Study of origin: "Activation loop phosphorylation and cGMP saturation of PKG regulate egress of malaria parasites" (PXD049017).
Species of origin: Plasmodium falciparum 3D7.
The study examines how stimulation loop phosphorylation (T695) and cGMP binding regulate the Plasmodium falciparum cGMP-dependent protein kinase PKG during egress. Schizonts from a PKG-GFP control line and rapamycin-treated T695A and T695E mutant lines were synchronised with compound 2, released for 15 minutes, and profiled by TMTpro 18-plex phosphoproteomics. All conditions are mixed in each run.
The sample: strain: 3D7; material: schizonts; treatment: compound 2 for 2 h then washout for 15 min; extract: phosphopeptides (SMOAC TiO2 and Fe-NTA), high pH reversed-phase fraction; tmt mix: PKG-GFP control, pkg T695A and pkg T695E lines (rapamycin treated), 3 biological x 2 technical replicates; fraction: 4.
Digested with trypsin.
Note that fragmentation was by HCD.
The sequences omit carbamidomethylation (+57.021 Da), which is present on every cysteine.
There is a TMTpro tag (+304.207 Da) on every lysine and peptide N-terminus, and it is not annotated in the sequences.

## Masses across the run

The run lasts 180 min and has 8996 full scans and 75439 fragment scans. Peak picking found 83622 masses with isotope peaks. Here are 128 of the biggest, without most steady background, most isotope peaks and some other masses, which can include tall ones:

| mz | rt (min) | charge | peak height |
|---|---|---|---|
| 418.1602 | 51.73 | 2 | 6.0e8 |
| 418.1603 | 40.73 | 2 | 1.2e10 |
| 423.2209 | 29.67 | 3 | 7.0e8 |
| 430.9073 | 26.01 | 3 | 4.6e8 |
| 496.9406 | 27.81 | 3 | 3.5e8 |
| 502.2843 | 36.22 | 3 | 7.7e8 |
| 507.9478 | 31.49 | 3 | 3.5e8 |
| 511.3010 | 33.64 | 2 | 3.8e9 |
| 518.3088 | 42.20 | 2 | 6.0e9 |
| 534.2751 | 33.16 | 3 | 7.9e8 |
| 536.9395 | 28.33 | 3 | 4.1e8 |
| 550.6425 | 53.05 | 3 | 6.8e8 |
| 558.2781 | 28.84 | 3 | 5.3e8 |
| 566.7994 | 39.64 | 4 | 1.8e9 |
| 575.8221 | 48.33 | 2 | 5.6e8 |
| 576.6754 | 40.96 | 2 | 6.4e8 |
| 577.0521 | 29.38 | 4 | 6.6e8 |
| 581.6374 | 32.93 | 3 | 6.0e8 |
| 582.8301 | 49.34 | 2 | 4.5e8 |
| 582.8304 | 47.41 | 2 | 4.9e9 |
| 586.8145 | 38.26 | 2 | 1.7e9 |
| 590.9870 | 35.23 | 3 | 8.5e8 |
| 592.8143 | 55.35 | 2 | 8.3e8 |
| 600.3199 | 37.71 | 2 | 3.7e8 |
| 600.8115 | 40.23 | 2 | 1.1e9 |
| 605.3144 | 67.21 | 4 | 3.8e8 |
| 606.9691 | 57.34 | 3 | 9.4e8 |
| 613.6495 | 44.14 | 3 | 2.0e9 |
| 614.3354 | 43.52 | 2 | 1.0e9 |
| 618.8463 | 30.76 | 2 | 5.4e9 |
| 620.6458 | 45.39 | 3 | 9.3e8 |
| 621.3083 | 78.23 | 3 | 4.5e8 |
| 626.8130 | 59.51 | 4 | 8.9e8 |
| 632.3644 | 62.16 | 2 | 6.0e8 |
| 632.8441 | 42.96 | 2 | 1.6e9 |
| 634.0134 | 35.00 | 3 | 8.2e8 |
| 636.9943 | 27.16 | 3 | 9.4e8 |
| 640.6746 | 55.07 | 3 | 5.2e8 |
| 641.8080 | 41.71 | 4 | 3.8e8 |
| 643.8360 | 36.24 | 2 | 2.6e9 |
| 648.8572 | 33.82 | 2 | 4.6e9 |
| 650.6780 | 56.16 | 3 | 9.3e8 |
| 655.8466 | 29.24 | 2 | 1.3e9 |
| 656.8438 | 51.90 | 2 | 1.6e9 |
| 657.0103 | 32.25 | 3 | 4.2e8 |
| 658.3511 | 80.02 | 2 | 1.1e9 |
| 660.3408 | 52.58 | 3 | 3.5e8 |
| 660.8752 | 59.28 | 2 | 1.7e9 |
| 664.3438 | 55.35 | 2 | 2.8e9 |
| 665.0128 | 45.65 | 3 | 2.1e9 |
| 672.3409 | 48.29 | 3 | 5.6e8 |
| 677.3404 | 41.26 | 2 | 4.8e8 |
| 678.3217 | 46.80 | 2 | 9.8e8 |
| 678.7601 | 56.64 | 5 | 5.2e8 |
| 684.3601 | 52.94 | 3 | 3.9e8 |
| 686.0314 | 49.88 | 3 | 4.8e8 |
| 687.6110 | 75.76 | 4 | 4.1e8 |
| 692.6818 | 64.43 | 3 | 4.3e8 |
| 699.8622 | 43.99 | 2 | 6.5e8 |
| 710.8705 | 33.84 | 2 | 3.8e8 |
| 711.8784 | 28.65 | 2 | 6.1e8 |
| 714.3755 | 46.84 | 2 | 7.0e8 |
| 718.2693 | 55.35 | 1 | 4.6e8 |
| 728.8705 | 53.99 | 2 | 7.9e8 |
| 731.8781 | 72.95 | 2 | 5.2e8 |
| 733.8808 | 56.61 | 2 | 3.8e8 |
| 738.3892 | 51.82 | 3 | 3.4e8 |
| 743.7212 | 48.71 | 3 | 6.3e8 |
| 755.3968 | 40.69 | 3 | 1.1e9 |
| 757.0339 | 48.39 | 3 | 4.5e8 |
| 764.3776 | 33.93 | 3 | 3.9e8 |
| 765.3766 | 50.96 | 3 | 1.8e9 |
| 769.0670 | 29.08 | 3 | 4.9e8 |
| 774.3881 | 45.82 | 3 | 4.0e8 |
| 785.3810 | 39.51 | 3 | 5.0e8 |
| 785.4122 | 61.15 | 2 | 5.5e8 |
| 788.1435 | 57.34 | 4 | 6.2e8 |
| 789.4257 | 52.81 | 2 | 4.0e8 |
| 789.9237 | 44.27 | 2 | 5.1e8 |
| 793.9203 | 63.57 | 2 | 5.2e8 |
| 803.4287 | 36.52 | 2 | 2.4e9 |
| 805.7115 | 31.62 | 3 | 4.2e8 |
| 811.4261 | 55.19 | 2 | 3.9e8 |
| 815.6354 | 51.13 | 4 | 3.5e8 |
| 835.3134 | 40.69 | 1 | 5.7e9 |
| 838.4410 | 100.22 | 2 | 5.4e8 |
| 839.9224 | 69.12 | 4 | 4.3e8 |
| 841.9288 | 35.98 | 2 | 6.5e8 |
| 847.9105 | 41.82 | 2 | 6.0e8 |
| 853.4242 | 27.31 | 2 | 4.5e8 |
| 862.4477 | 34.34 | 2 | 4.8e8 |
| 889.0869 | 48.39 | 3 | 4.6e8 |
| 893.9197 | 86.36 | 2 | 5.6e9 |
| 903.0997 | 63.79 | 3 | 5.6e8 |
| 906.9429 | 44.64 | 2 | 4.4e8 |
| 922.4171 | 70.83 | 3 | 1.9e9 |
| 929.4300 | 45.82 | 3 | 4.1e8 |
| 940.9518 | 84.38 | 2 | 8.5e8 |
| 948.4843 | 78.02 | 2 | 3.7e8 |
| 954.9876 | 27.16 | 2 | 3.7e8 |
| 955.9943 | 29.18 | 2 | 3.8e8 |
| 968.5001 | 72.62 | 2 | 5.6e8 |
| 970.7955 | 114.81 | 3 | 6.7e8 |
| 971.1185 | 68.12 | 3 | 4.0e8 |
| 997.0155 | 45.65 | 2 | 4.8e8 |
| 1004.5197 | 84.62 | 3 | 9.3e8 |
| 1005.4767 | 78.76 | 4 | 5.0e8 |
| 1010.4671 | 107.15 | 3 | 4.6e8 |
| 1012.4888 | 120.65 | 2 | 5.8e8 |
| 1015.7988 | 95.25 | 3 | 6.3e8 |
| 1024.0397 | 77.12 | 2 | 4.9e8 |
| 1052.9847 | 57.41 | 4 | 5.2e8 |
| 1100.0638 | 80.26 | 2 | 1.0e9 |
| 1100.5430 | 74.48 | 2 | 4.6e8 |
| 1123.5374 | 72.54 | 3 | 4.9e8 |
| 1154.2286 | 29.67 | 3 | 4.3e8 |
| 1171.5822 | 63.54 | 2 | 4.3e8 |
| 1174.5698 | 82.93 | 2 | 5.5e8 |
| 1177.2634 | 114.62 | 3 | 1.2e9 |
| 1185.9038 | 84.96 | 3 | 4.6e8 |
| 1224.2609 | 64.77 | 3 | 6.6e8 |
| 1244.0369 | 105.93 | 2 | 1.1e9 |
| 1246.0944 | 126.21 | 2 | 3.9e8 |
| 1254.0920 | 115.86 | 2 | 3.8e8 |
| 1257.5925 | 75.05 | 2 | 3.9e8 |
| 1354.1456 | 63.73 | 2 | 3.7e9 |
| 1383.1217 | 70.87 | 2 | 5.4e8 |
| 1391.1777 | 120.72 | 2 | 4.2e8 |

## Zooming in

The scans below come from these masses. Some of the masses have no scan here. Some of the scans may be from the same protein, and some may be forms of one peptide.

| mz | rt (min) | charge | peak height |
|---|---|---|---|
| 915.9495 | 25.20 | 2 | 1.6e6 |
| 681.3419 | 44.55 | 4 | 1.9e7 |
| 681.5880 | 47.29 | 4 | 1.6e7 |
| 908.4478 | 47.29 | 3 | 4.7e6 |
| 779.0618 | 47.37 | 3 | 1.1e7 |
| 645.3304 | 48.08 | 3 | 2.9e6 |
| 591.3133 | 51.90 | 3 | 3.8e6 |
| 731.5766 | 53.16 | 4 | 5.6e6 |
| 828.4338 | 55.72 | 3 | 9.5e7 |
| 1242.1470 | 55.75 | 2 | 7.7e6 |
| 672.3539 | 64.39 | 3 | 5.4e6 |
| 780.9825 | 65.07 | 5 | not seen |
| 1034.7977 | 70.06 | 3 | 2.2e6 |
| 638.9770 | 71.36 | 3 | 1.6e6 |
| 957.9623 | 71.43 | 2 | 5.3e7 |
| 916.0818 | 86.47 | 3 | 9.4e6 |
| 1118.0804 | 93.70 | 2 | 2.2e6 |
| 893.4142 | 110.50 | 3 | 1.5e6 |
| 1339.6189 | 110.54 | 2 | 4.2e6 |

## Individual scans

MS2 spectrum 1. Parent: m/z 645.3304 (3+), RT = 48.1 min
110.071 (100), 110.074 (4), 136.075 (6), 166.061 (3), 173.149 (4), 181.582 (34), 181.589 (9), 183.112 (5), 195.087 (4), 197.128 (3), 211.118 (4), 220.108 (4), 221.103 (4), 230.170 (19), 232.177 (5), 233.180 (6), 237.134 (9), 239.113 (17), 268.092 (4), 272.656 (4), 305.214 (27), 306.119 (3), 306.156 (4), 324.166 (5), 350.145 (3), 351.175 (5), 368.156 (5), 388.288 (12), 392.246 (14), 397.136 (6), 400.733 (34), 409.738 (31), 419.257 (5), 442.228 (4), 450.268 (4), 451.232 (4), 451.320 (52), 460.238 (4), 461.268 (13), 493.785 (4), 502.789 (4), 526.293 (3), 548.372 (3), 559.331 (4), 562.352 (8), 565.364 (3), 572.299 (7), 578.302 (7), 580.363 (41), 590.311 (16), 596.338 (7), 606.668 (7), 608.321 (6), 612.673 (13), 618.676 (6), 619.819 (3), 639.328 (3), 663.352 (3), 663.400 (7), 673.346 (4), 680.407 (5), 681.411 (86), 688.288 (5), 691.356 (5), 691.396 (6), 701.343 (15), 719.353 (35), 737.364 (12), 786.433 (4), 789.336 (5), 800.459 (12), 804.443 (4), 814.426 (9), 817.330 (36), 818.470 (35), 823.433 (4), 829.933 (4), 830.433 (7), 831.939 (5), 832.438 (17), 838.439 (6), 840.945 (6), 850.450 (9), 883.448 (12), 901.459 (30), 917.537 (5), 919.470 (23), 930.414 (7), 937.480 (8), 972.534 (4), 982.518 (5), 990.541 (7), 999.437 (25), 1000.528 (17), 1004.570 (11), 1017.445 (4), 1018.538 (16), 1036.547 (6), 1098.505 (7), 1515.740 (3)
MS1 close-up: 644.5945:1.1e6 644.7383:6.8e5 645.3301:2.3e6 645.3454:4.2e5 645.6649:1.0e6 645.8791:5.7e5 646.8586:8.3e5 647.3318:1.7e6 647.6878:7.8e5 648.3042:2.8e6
Identified fragments:
451.32,y1 +K
580.36,y2 +E
681.41,y3 +T
818.47,y4 +H
409.74,y4²⁺
917.54,y5 +V
1004.57,y6 +S
502.79,y6²⁺
559.33,y7²⁺ +I
392.25,b1 +S
688.29,b3 +S[Phospho]E
817.33,b4 +E
930.41,b5 +I
1017.45,b6 +S
562.35,y2-H2O
663.40,y3-H2O
800.46,y4-H2O
400.73,y4-H2O²⁺
450.27,y5-H2O²⁺
493.79,y6-H2O²⁺
461.27,b2-H3PO4
590.31,b3-H3PO4
719.35,b4-H3PO4
832.44,b5-H3PO4
919.47,b6-H3PO4
999.44,b6-H2O
1018.54,b7-H3PO4
1098.51,b7-H2O
578.30,b8-H3PO4²⁺
789.34,a4
612.67,prec-H3PO4³⁺
639.33,prec-H2O³⁺
211.12,internal-HT-CO
221.10,internal-HT-H2O
237.13,internal-VH
239.11,internal-HT
306.16,internal-SVH-H2O
324.17,internal-SVH
350.15,internal-HTE-H2O
368.16,internal-HTE
110.07,Imm-H
305.21,tag ion
Best hit: SS[Phospho]EEISVHTEK
Match probability: 0.98

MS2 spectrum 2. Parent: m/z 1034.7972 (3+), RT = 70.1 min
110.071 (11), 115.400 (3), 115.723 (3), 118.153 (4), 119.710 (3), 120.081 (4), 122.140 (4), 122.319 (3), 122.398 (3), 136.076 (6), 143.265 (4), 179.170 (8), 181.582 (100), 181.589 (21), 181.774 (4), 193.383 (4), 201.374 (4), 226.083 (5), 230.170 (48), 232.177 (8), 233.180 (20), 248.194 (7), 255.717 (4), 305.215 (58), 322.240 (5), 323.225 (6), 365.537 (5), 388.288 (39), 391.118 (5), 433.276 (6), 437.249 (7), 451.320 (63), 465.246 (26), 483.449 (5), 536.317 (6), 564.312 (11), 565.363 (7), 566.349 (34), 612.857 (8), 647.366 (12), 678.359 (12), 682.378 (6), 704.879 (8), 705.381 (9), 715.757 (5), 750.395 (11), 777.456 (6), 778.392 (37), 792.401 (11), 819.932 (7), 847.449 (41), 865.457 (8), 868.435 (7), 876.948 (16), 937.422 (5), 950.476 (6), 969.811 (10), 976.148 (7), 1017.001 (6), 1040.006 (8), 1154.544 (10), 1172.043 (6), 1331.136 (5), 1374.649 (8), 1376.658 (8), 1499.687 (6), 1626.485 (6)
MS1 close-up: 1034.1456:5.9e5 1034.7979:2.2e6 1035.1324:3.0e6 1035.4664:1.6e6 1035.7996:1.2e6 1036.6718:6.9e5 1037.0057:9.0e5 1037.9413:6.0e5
Identified fragments:
451.32,y1 +K
566.35,y2 +D
465.25,b1 +C
564.31,b2 +V
678.36,b3 +N
792.40,b4 +N
612.86,b5²⁺ +K
750.40,y4-H3PO4
847.45,y5-H3PO4
1154.54,y7-H3PO4
647.37,b6-H3PO4²⁺
704.88,b7-H3PO4²⁺
876.95,b10-H3PO4²⁺
950.48,b11-H3PO4²⁺
437.25,a1
536.32,a2
120.08,Imm-F
305.22,tag ion
705.38,b7-H3PO4²⁺ isotope
Best hit: CVNNKS[Phospho]DTQDFCPS[Phospho]DDK
Match probability: 0.99

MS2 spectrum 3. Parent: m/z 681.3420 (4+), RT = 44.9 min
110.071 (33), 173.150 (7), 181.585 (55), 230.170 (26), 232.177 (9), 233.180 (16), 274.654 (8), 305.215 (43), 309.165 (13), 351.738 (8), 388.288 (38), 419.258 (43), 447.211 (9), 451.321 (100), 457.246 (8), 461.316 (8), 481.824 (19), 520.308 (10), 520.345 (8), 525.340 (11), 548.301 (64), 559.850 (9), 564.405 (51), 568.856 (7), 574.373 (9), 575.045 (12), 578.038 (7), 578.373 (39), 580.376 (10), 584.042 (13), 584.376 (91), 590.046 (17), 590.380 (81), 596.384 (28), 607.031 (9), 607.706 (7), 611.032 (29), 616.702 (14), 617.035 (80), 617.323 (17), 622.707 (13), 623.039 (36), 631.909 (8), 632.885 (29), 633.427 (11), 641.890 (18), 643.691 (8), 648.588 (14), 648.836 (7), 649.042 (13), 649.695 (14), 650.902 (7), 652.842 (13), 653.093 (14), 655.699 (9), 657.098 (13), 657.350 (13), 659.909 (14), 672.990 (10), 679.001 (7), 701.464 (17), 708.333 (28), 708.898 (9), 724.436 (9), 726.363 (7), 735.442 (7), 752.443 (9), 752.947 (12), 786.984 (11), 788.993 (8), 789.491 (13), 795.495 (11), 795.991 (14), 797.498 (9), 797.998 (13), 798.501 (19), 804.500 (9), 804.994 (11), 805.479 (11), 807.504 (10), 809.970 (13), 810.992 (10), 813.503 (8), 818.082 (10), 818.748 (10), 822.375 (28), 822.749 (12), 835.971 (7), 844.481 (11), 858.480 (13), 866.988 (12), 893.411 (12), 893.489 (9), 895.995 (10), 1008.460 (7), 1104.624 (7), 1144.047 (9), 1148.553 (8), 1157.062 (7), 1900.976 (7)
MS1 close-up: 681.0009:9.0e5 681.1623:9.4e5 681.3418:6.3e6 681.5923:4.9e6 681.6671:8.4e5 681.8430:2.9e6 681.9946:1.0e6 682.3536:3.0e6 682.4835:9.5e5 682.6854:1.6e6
Identified fragments:
451.32,y1 +K
564.41,y2 +L
701.46,y3 +H
631.91,y5²⁺ +KE
1900.98,y11
419.26,b1 +N
548.30,b2 +E
708.33,b3 +C
822.38,b4 +N
893.41,b5 +A
752.44,y8-H3PO4²⁺
1144.05,y14-NH3²⁺
520.31,a2
110.07,Imm-H
305.22,tag ion
752.95,y8-H3PO4²⁺ isotope
Best hit: NECNANNGS[Phospho]DKEHLK
Match probability: 0.99

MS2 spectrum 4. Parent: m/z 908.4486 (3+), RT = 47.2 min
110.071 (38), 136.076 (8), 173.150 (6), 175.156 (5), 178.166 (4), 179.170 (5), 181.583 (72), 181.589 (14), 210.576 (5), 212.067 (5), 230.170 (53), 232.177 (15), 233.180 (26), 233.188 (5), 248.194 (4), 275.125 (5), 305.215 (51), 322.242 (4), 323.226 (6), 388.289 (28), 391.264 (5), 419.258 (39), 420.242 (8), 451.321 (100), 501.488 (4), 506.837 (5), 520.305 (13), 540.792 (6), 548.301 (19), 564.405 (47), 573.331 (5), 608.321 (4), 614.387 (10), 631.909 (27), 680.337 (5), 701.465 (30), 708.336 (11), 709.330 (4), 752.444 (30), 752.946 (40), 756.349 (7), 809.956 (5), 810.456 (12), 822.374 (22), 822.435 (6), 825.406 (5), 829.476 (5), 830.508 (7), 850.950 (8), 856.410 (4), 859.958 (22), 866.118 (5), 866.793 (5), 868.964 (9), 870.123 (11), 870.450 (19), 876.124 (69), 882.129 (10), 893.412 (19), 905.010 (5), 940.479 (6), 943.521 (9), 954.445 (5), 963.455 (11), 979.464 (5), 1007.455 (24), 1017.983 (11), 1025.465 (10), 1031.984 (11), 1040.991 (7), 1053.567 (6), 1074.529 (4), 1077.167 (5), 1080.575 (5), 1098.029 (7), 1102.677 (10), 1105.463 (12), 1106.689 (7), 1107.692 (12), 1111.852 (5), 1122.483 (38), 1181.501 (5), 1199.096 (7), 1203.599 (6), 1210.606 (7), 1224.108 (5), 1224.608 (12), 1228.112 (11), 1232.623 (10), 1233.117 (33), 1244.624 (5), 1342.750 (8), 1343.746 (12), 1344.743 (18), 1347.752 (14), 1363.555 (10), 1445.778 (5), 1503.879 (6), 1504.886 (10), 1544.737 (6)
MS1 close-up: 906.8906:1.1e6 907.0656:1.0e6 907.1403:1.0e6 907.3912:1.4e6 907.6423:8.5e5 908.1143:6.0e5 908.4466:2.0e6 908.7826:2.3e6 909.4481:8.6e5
Relative to scan 3, the neutral mass is about 0.99 Da heavier. The peaks in common include scan 3's b2, b3, b4, b5, y1, y2, y3 and y5²⁺.
Identified fragments:
451.32,y1 +K
564.41,y2 +L
701.47,y3 +H
830.51,y4 +E
631.91,y5²⁺ +K
419.26,b1 +N
548.30,b2 +E
708.34,b3 +C
822.37,b4 +N
893.41,b5 +A
1007.46,b6 +N
1122.48,b7 +N[Deamidated]
1503.88,y8-H3PO4
752.44,y8-H3PO4²⁺
809.96,y9-H3PO4²⁺
1105.46,b7-NH3
1363.56,b10-H3PO4
391.26,a1
520.31,a2
680.34,a3
979.46,a6
110.07,Imm-H
305.22,tag ion
752.95,y8-H3PO4²⁺ isotope
1504.89,y8-H3PO4 isotope
Best hit: NECNANN[Deamidated]GS[Phospho]DKEHLK
Match probability: 0.90

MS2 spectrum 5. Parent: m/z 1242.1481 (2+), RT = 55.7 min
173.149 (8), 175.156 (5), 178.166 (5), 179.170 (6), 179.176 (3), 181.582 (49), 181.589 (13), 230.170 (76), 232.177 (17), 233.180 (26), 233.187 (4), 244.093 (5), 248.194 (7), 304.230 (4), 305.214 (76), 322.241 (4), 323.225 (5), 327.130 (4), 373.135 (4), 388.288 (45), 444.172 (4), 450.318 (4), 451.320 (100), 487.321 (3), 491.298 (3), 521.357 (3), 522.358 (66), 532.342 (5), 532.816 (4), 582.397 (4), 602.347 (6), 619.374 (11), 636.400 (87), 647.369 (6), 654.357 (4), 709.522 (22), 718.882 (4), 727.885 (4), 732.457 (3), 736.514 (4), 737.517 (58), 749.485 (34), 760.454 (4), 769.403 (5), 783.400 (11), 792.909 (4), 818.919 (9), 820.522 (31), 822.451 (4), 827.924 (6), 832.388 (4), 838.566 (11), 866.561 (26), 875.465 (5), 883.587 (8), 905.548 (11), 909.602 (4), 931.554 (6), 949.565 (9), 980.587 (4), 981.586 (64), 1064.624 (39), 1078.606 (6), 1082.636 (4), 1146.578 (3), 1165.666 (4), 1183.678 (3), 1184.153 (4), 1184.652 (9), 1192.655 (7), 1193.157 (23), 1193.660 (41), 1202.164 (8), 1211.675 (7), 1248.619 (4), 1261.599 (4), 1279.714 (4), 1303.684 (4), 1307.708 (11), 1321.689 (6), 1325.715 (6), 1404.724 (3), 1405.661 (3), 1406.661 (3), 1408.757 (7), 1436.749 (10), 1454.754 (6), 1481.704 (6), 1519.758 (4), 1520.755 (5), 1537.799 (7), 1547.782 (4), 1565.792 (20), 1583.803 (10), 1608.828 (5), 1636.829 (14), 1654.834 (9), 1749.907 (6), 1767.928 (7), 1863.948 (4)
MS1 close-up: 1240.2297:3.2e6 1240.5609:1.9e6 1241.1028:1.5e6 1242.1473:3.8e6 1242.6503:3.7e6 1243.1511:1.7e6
Identified fragments:
451.32,y1 +K
522.36,y2 +A
636.40,y3 +N
749.49,y4 +I
820.52,y5 +A
949.57,y6 +E
1078.61,y7 +E
1192.66,y8 +N
1321.69,y9 +E
737.52,b1 +K
866.56,b2 +E
981.59,b3 +D
832.39,b8²⁺
619.37,y3-NH3
732.46,y4-NH3
931.55,y6-H2O
1303.68,y9-H2O
1404.72,y10-H3PO4
1519.76,y11-H3PO4
1064.62,b4-H3PO4
1193.66,b5-H3PO4
1307.71,b6-H3PO4
654.36,b6-H3PO4²⁺
1436.75,b7-H3PO4
718.88,b7-H3PO4²⁺
1565.79,b8-H3PO4
783.40,b8-H3PO4²⁺
1636.83,b9-H3PO4
818.92,b9-H3PO4²⁺
1749.91,b10-H3PO4
875.47,b10-H3PO4²⁺
1863.95,b11-H3PO4
709.52,a1
838.57,a2
1193.16,prec-H3PO4²⁺
244.09,internal-EN
373.14,internal-ENE
444.17,internal-NEEA
305.21,tag ion
1520.76,y11-H3PO4 isotope
Best hit: KEDT[Phospho]ENEEAINAK
Match probability: 0.99

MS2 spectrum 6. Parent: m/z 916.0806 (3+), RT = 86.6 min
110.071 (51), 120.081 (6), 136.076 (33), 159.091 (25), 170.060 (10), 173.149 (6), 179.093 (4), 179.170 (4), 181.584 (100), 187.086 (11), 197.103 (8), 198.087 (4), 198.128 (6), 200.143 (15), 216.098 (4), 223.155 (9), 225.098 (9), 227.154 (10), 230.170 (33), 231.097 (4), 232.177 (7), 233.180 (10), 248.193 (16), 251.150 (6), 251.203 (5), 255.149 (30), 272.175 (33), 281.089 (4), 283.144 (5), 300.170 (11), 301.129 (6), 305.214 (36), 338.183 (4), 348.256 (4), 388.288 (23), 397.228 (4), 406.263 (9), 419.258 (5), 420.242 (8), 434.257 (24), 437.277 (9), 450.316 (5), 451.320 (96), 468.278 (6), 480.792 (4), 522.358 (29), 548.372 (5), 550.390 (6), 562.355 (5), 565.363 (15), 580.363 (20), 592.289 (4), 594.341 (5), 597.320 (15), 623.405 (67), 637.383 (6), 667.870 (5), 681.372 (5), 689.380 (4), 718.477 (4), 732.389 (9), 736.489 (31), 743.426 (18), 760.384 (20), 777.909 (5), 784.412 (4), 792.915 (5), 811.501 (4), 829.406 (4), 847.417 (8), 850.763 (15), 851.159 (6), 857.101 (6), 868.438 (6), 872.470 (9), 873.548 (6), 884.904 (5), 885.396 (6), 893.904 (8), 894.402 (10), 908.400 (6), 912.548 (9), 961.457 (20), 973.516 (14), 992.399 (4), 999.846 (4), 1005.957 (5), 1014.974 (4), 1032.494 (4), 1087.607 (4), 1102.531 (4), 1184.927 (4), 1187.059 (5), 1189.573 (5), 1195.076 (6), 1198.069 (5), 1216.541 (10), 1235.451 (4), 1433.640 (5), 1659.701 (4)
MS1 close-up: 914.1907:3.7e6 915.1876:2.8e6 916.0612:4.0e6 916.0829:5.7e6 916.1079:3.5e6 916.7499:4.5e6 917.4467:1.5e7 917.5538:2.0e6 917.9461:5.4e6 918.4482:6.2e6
Identified fragments:
451.32,y1 +K
522.36,y2 +A
623.41,y3 +T
736.49,y4 +L
873.55,y5 +H
437.28,y5²⁺
480.79,y6²⁺ +S
434.26,b1 +E
597.32,b2 +Y
760.38,b3 +Y
847.42,b4 +S
961.46,b5 +N
1032.49,b6 +A
718.48,y4-H2O
594.34,y9-H3PO4²⁺
667.87,y10-H3PO4²⁺
829.41,b4-H2O
1216.54,b8-H3PO4
406.26,a1
732.39,a3
338.18,internal-SHL
110.07,Imm-H
120.08,Imm-F
136.08,Imm-Y
305.21,tag ion
Best hit: EYYSNAS[Phospho]DFS[Phospho]GTSHLTAK
Match probability: 0.80
Alternatives: EYYSNAS[Phospho]DFSGT[Phospho]SHLTAK (prob. 0.15); EYYSNAS[Phospho]DFSGTS[Phospho]HLTAK (prob. 0.05)

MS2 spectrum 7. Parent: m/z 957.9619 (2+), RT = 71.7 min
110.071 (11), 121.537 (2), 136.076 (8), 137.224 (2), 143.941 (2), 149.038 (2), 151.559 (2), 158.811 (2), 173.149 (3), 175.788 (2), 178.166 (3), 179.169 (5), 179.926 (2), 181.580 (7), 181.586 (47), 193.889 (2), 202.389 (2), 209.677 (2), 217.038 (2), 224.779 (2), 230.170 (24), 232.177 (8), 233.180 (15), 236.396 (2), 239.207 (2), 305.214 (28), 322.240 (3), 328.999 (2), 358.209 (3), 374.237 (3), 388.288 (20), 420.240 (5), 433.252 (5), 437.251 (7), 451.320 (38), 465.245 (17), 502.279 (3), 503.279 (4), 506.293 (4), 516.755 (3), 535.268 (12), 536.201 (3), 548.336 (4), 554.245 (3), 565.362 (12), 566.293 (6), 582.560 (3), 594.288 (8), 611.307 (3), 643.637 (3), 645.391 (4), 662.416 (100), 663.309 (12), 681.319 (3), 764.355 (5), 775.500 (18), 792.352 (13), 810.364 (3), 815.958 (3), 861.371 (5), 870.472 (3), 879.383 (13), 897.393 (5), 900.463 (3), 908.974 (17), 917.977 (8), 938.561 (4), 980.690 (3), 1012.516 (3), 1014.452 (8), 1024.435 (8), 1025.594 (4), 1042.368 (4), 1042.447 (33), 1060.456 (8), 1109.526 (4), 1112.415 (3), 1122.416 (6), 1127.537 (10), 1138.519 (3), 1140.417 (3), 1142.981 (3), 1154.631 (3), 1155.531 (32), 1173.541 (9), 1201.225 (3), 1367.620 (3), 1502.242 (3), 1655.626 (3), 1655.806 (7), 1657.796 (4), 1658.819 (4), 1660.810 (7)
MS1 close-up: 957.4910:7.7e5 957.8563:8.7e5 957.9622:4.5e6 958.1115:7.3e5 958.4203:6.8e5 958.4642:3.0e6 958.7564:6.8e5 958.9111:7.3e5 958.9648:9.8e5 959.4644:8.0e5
Identified fragments:
451.32,y1 +K
565.36,y2 +N
662.42,y3 +P
775.50,y4 +L
938.56,y5 +Y
1025.59,y6 +S
1154.63,y7 +E
465.25,b1 +C
594.29,b2 +E
1140.42,b6
548.34,y2-NH3
645.39,y3-NH3
663.31,b3-H3PO4
792.35,b4-H3PO4
879.38,b5-H3PO4
1042.45,b6-H3PO4
1122.42,b6-H2O
1155.53,b7-H3PO4
437.25,a1
566.29,a2
908.97,prec-H3PO4²⁺
136.08,Imm-Y
305.21,tag ion
Best hit: CES[Phospho]ESYLPNK
Match probability: 0.85
Alternatives: CESES[Phospho]YLPNK (prob. 0.10)

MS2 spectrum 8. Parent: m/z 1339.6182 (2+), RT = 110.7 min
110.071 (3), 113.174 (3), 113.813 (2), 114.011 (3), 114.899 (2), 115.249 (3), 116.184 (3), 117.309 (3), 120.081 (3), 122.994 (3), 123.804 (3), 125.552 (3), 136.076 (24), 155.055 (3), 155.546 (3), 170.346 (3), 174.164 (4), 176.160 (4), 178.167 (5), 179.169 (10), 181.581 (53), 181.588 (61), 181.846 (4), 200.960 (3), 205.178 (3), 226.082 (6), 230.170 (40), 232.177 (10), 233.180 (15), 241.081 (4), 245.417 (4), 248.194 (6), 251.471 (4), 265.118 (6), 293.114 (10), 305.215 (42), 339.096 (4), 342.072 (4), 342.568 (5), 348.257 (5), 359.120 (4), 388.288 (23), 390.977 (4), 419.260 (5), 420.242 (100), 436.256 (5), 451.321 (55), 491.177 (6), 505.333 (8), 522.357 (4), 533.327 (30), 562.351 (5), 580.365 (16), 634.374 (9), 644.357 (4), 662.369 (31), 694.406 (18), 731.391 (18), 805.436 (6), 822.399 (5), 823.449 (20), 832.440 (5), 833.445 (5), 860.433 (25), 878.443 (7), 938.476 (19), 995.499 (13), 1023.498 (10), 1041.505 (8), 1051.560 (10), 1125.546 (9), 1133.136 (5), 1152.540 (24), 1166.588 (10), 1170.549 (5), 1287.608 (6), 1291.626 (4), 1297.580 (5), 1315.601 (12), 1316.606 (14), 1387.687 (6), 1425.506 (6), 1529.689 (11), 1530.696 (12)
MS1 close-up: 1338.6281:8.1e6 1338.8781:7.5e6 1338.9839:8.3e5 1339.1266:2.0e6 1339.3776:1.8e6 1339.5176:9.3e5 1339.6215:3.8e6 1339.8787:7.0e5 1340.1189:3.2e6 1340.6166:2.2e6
Identified fragments:
451.32,y1 +K
580.37,y2 +E
694.41,y3 +N
823.45,y4 +E
938.48,y5 +D
1051.56,y6 +I
1166.59,y7 +D
420.24,b1 +D
533.33,b2 +L
662.37,b3 +E
562.35,y2-H2O
805.44,y4-H2O
644.36,b3-H2O
731.39,b4-H3PO4
860.43,b5-H3PO4
1023.50,b6-H3PO4
1152.54,b7-H3PO4
1315.60,b8-H3PO4
1529.69,b10-H3PO4
505.33,a2
634.37,a3
265.12,internal-EY-CO
293.11,internal-EY
359.12,internal-DEN
136.08,Imm-Y
305.22,tag ion
1316.61,b8-H3PO4 isotope
1530.70,b10-H3PO4 isotope
Best hit: DLES[Phospho]EYEYVDIDENEK
Match probability: 0.98

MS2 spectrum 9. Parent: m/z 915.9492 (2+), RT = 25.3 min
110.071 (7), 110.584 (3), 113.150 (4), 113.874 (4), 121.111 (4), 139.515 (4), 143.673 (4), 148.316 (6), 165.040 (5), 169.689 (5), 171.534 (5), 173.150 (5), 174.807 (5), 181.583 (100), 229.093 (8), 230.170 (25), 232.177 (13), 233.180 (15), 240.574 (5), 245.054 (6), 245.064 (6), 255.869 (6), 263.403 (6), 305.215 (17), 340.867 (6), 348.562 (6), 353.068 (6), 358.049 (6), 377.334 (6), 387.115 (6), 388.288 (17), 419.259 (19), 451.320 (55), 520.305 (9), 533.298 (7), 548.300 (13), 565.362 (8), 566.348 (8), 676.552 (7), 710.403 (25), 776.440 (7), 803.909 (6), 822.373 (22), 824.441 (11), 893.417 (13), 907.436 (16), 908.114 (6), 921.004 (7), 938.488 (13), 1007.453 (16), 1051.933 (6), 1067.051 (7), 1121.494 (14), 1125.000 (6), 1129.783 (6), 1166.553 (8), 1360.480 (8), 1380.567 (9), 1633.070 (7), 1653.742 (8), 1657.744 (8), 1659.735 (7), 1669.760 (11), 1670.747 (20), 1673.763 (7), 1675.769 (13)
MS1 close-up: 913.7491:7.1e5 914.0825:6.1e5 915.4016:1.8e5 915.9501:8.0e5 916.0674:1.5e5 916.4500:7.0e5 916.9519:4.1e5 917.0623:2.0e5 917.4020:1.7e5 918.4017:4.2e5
Against scan 3, the neutral mass is about 891.46 Da lighter. Recurring here: scan 3's b1, b2, b4, b5 and y1.
Identified fragments:
451.32,y1 +K
566.35,y2 +D
710.40,y4 +GS
824.44,y5 +N
938.49,y6 +N
419.26,b1 +N
548.30,b2 +E
822.37,b4 +CN
893.42,b5 +A
1007.45,b6 +N
1121.49,b7 +N
1380.57,b10 +GSD
520.31,a2
907.44,prec-NH3²⁺
305.22,tag ion
Best hit: NECNANNGSDK
Match probability: 0.99

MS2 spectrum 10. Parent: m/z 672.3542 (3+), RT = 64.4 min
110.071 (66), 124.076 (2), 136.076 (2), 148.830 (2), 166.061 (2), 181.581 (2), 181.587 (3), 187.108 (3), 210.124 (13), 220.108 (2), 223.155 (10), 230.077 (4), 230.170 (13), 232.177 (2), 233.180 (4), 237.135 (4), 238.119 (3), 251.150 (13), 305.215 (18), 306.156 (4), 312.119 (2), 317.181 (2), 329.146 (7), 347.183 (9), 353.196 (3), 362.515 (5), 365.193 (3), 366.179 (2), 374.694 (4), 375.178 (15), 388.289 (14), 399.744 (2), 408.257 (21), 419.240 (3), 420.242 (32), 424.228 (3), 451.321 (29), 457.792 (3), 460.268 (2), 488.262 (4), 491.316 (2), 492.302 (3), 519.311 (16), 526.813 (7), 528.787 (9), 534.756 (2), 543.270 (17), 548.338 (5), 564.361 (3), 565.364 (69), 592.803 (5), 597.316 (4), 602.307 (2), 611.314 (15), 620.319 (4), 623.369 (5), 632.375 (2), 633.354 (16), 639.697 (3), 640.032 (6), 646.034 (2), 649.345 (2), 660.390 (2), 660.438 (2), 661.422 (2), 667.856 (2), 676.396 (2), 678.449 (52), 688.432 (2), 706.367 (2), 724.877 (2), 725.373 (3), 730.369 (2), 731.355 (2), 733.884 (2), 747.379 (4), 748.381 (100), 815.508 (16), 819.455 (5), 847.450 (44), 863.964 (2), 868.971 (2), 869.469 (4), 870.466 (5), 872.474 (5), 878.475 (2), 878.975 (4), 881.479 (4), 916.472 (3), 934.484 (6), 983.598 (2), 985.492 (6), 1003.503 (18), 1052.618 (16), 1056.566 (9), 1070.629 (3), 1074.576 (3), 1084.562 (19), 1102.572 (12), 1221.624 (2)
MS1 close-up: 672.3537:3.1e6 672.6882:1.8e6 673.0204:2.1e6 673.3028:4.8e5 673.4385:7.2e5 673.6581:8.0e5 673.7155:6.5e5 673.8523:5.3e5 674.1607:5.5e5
Identified fragments:
451.32,y1 +K
565.36,y2 +N
678.45,y3 +L
815.51,y4 +H
408.26,y4²⁺
457.79,y5²⁺ +V
420.24,b1 +D
519.31,b2 +V
633.35,b3 +N
748.38,b4 +D
847.45,b5 +V
934.48,b6 +S
548.34,y2-NH3
660.44,y3-H2O
661.42,y3-NH3
399.74,y4-NH3²⁺
983.60,y6-H3PO4
492.30,y6-H3PO4²⁺
1070.63,y7-H3PO4
730.37,b4-H2O
731.36,b4-NH3
916.47,b6-H2O
1003.50,b7-H3PO4
1102.57,b8-H3PO4
620.32,b9-H3PO4²⁺
733.88,b11-H3PO4²⁺
491.32,a2
819.46,a5
639.70,prec-H3PO4³⁺
187.11,internal-VS
223.16,internal-HL-CO
230.08,internal-ND
237.14,internal-VH
251.15,internal-HL
329.15,internal-VND
365.19,internal-HLN
110.07,Imm-H
305.22,tag ion
640.03,prec-H3PO4³⁺ isotope
Best hit: DVNDVSS[Phospho]VHLNK
Match probability: 0.99

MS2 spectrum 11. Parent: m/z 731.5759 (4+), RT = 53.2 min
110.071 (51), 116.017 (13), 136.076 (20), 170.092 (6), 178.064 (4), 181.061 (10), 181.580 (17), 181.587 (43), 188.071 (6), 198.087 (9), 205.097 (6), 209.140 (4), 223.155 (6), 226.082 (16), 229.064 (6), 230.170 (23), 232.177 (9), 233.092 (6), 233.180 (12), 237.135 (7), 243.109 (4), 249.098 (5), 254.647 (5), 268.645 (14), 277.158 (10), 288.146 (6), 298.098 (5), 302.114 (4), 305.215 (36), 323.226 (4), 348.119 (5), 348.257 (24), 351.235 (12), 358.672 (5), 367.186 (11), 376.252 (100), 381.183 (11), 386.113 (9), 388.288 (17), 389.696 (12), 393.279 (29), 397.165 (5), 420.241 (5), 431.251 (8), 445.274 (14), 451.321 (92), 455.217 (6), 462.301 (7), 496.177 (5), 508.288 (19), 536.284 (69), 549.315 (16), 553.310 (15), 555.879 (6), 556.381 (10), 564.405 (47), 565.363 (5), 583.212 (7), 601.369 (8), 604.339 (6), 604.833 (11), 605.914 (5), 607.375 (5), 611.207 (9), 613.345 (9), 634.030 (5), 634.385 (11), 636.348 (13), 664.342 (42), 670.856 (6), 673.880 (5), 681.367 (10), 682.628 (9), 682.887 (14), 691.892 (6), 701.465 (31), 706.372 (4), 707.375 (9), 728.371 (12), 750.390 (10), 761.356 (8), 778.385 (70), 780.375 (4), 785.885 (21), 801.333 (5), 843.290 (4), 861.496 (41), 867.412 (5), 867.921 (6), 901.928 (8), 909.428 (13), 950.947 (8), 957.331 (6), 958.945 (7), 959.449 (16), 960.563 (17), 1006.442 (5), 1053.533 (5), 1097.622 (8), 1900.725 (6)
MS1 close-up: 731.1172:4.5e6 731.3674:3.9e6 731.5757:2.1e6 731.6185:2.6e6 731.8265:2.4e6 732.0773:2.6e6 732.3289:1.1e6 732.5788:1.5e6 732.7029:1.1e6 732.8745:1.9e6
Identified fragments:
451.32,y1 +K
564.41,y2 +L
701.47,y3 +H
351.24,y3²⁺
861.50,y4 +C
431.25,y4²⁺
960.56,y5 +V
1097.62,y6 +H
549.32,y6²⁺
613.35,y7²⁺ +Q
670.86,y8²⁺ +D
728.37,y9²⁺ +D
785.89,y10²⁺ +D
867.41,y11²⁺ +Y
376.25,b1 +A
536.28,b2 +C
664.34,b3 +Q
778.39,b4 +N
909.43,b5 +M
604.83,y7-NH3²⁺
901.93,y12-H3PO4²⁺
958.95,y13-H3PO4²⁺
761.36,b4-NH3
1006.44,b6-NH3
348.26,a1
508.29,a2
636.35,a3
750.39,a4
209.14,internal-HV-CO
237.14,internal-HV
243.11,internal-QN
298.10,internal-CH
397.17,internal-HVC
496.18,internal-DDQH
110.07,Imm-H
136.08,Imm-Y
305.22,tag ion
867.92,y11²⁺ isotope
Best hit: ACQNMNS[Phospho]YDDDQHVCHLK
Match probability: 0.98

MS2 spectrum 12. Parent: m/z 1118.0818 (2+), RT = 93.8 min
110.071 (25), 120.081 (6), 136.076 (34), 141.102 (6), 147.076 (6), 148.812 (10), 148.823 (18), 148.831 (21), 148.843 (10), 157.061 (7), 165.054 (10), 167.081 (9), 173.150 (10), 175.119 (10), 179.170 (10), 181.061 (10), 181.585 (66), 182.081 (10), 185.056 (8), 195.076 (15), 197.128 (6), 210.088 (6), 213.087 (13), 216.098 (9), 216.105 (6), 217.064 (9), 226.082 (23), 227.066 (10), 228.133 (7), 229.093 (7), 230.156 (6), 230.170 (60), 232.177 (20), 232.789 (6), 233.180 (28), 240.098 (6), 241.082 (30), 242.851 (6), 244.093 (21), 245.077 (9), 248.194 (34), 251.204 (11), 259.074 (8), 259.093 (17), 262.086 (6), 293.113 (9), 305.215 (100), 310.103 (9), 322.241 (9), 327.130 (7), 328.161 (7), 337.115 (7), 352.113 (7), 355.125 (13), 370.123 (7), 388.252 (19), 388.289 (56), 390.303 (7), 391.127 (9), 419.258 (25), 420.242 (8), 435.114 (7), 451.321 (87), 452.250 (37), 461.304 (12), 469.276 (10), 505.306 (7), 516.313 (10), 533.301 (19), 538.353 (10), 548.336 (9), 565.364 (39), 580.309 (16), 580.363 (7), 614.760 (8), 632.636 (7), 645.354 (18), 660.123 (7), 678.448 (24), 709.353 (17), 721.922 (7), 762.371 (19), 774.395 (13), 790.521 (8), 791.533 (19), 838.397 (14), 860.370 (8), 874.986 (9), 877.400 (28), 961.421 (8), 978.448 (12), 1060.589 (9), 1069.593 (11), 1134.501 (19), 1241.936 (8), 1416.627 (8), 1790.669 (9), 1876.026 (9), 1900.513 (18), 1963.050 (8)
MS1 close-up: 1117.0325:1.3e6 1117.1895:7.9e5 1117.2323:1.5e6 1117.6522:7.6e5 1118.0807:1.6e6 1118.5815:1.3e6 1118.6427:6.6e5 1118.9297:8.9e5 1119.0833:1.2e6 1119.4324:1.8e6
Identified fragments:
451.32,y1 +K
565.36,y2 +N
678.45,y3 +L
791.53,y4 +L
419.26,b1 +N
533.30,b2 +N
762.37,b4 +ND
877.40,b5 +D
978.45,b6 +T
548.34,y2-NH3
860.37,b5-NH3
961.42,b6-NH3
1134.50,b8-H3PO4
505.31,a2
305.22,tag ion
Best hit: NNNDDTSS[Phospho]LVLLNK
Match probability: 0.55
Alternatives: NNNDDTS[Phospho]SLVLLNK (prob. 0.45)

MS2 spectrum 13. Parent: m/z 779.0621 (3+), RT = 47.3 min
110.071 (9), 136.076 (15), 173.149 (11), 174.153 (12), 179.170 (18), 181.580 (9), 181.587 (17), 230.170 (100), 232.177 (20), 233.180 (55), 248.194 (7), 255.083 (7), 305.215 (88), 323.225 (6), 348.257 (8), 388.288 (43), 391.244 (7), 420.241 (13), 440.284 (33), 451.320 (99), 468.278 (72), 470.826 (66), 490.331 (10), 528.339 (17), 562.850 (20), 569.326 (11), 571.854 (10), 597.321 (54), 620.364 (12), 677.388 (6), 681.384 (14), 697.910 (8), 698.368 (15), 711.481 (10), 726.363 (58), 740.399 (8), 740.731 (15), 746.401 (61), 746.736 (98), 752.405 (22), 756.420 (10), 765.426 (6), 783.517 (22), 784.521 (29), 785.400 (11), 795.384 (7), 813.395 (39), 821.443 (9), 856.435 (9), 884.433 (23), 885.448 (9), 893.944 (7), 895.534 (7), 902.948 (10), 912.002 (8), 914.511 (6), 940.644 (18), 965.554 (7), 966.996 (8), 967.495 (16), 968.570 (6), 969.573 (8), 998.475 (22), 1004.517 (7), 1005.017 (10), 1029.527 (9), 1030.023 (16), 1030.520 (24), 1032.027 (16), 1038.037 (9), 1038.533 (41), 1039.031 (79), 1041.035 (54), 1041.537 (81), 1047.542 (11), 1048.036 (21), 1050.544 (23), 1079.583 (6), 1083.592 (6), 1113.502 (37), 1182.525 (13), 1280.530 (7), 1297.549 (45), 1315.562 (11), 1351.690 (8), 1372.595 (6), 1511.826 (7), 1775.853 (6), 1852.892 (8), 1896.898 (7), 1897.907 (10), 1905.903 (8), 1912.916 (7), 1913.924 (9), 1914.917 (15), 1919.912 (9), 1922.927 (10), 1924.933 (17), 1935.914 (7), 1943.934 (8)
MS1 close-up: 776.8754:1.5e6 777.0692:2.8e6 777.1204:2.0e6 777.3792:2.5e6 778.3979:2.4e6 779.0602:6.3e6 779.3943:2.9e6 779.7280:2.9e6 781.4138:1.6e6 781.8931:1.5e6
Identified fragments:
451.32,y1 +K
940.64,y3 +GK
470.83,y3²⁺
528.34,y4²⁺ +D
468.28,b1 +Y
597.32,b2 +E
726.36,b3 +E
813.40,b4 +S
884.43,b5 +A
998.48,b6 +N
1113.50,b7 +D
562.85,y5-H3PO4²⁺
620.36,y6-H3PO4²⁺
677.39,y7-H3PO4²⁺
1511.83,y9-H3PO4
756.42,y9-H3PO4²⁺
795.38,b4-H2O
1182.53,b8-H3PO4
1297.55,b9-H3PO4
893.94,b11-H3PO4²⁺
440.28,a1
569.33,a2
698.37,a3
785.40,a4
856.44,a5
746.40,prec-H3PO4³⁺
136.08,Imm-Y
305.22,tag ion
746.74,prec-H3PO4³⁺ isotope
Best hit: YEESANDS[Phospho]DGKK
Match probability: 0.99

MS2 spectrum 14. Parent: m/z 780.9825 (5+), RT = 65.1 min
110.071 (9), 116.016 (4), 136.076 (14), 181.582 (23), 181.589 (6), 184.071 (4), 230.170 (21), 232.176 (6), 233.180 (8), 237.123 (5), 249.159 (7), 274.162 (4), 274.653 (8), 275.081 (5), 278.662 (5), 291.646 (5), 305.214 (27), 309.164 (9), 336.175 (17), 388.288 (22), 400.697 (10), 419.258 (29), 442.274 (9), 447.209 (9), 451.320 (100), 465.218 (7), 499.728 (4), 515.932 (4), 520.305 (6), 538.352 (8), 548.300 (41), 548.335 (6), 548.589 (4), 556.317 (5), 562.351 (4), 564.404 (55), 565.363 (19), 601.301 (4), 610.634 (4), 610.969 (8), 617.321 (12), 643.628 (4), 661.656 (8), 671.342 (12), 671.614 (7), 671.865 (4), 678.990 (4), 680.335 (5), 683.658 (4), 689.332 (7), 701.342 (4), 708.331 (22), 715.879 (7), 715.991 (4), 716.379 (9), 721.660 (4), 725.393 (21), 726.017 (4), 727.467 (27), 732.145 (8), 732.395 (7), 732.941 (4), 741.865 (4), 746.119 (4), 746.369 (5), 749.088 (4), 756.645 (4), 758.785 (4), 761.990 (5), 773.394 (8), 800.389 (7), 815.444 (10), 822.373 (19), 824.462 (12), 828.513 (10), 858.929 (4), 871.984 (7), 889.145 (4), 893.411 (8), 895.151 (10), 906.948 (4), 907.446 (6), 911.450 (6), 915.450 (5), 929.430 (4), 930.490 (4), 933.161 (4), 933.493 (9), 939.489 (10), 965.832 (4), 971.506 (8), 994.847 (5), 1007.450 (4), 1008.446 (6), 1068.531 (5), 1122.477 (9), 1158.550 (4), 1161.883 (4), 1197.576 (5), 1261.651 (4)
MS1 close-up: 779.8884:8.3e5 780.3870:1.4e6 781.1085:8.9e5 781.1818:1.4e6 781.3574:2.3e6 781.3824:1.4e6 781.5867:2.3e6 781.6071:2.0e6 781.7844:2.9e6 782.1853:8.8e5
Against scan 3, the neutral mass is about 1178.54 Da heavier. Shared peaks include scan 3's b1, b2, b3, b4, b5 and y1.
Identified fragments:
451.32,y1 +K
565.36,y2 +N
725.39,y3 +C
824.46,y4 +V
939.49,y5 +D
1068.53,y6 +E
1197.58,y7 +E
815.44,y8²⁺ +K
871.98,y9²⁺ +L
419.26,b1 +N
548.30,b2 +E
708.33,b3 +C
822.37,b4 +N
893.41,b5 +A
1007.45,b6 +N
548.34,y2-NH3
520.31,a2
680.34,a3
110.07,Imm-H
305.21,tag ion
Best hit: NECNANNGS[Phospho]DKEHLKEEDVCNK
Match probability: 0.99

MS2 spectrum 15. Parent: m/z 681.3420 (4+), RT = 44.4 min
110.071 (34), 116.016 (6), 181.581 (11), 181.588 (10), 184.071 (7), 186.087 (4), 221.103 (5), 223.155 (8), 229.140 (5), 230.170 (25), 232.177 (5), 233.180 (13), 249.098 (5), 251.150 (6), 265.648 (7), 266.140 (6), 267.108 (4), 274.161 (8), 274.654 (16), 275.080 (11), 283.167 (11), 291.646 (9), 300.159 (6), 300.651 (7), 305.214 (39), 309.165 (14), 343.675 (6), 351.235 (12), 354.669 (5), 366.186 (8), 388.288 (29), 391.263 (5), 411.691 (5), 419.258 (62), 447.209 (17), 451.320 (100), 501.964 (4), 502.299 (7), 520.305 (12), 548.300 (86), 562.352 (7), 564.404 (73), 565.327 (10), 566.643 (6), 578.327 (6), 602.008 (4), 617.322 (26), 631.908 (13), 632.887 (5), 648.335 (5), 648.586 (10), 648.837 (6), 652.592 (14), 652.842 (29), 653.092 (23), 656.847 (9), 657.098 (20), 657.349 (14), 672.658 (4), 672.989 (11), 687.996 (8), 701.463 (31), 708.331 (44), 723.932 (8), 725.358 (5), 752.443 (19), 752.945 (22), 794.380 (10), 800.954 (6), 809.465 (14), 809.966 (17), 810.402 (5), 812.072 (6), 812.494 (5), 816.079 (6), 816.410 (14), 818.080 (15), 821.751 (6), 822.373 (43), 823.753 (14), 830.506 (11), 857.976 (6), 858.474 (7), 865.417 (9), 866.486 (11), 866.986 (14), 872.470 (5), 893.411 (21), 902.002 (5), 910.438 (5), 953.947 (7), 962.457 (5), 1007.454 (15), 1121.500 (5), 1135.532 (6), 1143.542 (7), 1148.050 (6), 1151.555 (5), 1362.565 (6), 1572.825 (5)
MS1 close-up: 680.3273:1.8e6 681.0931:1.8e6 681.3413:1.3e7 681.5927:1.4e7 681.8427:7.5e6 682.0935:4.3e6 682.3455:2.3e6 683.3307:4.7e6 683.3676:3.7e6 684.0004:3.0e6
Same precursor as scan 3 and at about the same time. Recurring here: that scan's b2, b3, b4, b5, y1, y2, y3 and y5²⁺.
Identified fragments:
451.32,y1 +K
564.40,y2 +L
701.46,y3 +H
351.24,y3²⁺
830.51,y4 +E
631.91,y5²⁺ +K
419.26,b1 +N
548.30,b2 +E
708.33,b3 +C
822.37,b4 +N
893.41,b5 +A
1007.45,b6 +N
1121.50,b7 +N
812.49,y4-H2O
723.93,y7-H3PO4²⁺
752.44,y8-H3PO4²⁺
809.47,y9-H3PO4²⁺
866.49,y10-H3PO4²⁺
902.00,y11-H3PO4²⁺
1143.54,y14-H2O²⁺
1362.57,b10-H3PO4
962.46,b12-H3PO4²⁺
391.26,a1
520.31,a2
794.38,a4
865.42,a5
656.85,prec-H3PO4⁴⁺
186.09,internal-NA
223.16,internal-HL-CO
249.10,internal-EH-H2O
251.15,internal-HL
267.11,internal-EH
275.08,internal-CN
562.35,internal-KE
110.07,Imm-H
305.21,tag ion
657.10,prec-H3PO4⁴⁺ isotope
657.35,prec-H3PO4⁴⁺ 2nd isotope
752.95,y8-H3PO4²⁺ isotope
809.97,y9-H3PO4²⁺ isotope
866.99,y10-H3PO4²⁺ isotope
Best hit: NECNANNGS[Phospho]DKEHLK
Match probability: 0.99

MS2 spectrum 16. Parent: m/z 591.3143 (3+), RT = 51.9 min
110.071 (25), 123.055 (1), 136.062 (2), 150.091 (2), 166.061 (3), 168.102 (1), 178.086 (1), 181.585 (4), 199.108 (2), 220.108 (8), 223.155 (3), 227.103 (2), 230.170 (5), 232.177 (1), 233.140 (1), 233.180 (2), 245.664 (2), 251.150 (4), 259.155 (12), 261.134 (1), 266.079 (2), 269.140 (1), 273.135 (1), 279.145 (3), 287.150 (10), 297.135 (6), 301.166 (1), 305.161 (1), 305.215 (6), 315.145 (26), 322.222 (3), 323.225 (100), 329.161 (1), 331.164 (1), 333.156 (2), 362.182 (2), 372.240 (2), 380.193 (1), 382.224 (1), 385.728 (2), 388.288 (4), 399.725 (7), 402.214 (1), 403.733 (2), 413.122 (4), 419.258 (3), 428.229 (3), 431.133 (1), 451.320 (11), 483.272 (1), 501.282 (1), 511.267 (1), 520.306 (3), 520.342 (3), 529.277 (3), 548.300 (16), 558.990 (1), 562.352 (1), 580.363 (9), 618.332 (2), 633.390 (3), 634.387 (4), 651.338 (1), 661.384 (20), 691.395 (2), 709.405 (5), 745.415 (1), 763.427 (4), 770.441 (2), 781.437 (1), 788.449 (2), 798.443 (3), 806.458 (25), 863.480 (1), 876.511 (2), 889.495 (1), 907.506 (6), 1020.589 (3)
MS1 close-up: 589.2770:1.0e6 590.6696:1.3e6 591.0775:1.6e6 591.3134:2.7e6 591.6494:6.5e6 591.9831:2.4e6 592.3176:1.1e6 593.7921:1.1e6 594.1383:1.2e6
Identified fragments:
451.32,y1 +K
419.26,b1 +N
548.30,b2 +E
661.38,b3 +L
798.44,b4 +H
399.73,b4²⁺
520.34,y2-H3PO4
634.39,y3-H3PO4
763.43,y4-H3PO4
876.51,y5-H3PO4
520.31,a2
633.39,a3
362.18,internal-ELH-H2O
380.19,internal-ELH
110.07,Imm-H
305.22,tag ion
Best hit: NELHIENS[Phospho]K
Match probability: 0.99

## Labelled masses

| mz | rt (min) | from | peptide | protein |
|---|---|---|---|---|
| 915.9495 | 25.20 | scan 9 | NECNANNGSDK | PFD0985w |
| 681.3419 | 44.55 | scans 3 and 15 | NECNANNGS[Phospho]DKEHLK | PFD0985w |
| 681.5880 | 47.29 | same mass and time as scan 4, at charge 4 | NECNANN[Deamidated]GS[Phospho]DKEHLK | PFD0985w |
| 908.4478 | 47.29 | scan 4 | NECNANN[Deamidated]GS[Phospho]DKEHLK | PFD0985w |
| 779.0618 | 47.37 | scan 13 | YEESANDS[Phospho]DGKK | Phd finger protein, putative (O77336) |
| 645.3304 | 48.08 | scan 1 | SS[Phospho]EEISVHTEK | PFD0985w |
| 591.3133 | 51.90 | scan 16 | NELHIENS[Phospho]K | PFD0985w |
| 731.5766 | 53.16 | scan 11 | ACQNMNS[Phospho]YDDDQHVCHLK | Phd finger protein, putative (O77336) |
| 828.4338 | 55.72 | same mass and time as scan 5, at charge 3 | KEDT[Phospho]ENEEAINAK | PFD0985w |
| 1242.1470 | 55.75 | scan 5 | KEDT[Phospho]ENEEAINAK | PFD0985w |
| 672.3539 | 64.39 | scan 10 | DVNDVSS[Phospho]VHLNK | Phd finger protein, putative (O77336) |
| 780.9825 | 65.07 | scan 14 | NECNANNGS[Phospho]DKEHLKEEDVCNK | PFD0985w |
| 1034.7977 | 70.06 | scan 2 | CVNNKS[Phospho]DTQDFCPS[Phospho]DDK | Phd finger protein, putative (O77336) |
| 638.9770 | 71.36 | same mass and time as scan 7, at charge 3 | CES[Phospho]ESYLPNK (site uncertain) | PFD0985w |
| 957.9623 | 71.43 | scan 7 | CES[Phospho]ESYLPNK (site uncertain) | PFD0985w |
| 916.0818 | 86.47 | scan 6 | EYYSNAS[Phospho]DFS[Phospho]GTSHLTAK (site uncertain) | PFD0985w |
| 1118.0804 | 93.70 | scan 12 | NNNDDTSS[Phospho]LVLLNK (site uncertain) | Phd finger protein, putative (O77336) |
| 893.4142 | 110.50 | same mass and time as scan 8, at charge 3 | DLES[Phospho]EYEYVDIDENEK | PFD0985w |
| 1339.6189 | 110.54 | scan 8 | DLES[Phospho]EYEYVDIDENEK | PFD0985w |

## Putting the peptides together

- Scans 1, 3, 4, 5, 6, 7, 8, 9, 14, 15 and 16: 9 peptides of AP2/ERF domain-containing protein PFD0985w (PFD0985w, Q8I1N6). These scans cover residues 21-29, 76-86, 601-616, 692-704, 720-741, 1279-1288 and 1367-1384 of its 3473 residues.
- Scans 2, 10, 11, 12 and 13: 5 peptides of Phd finger protein, putative (PF3D7_0310200, O77336). These scans cover residues 368-385, 1068-1079, 1177-1190 and 1430-1458 of its 4550 residues.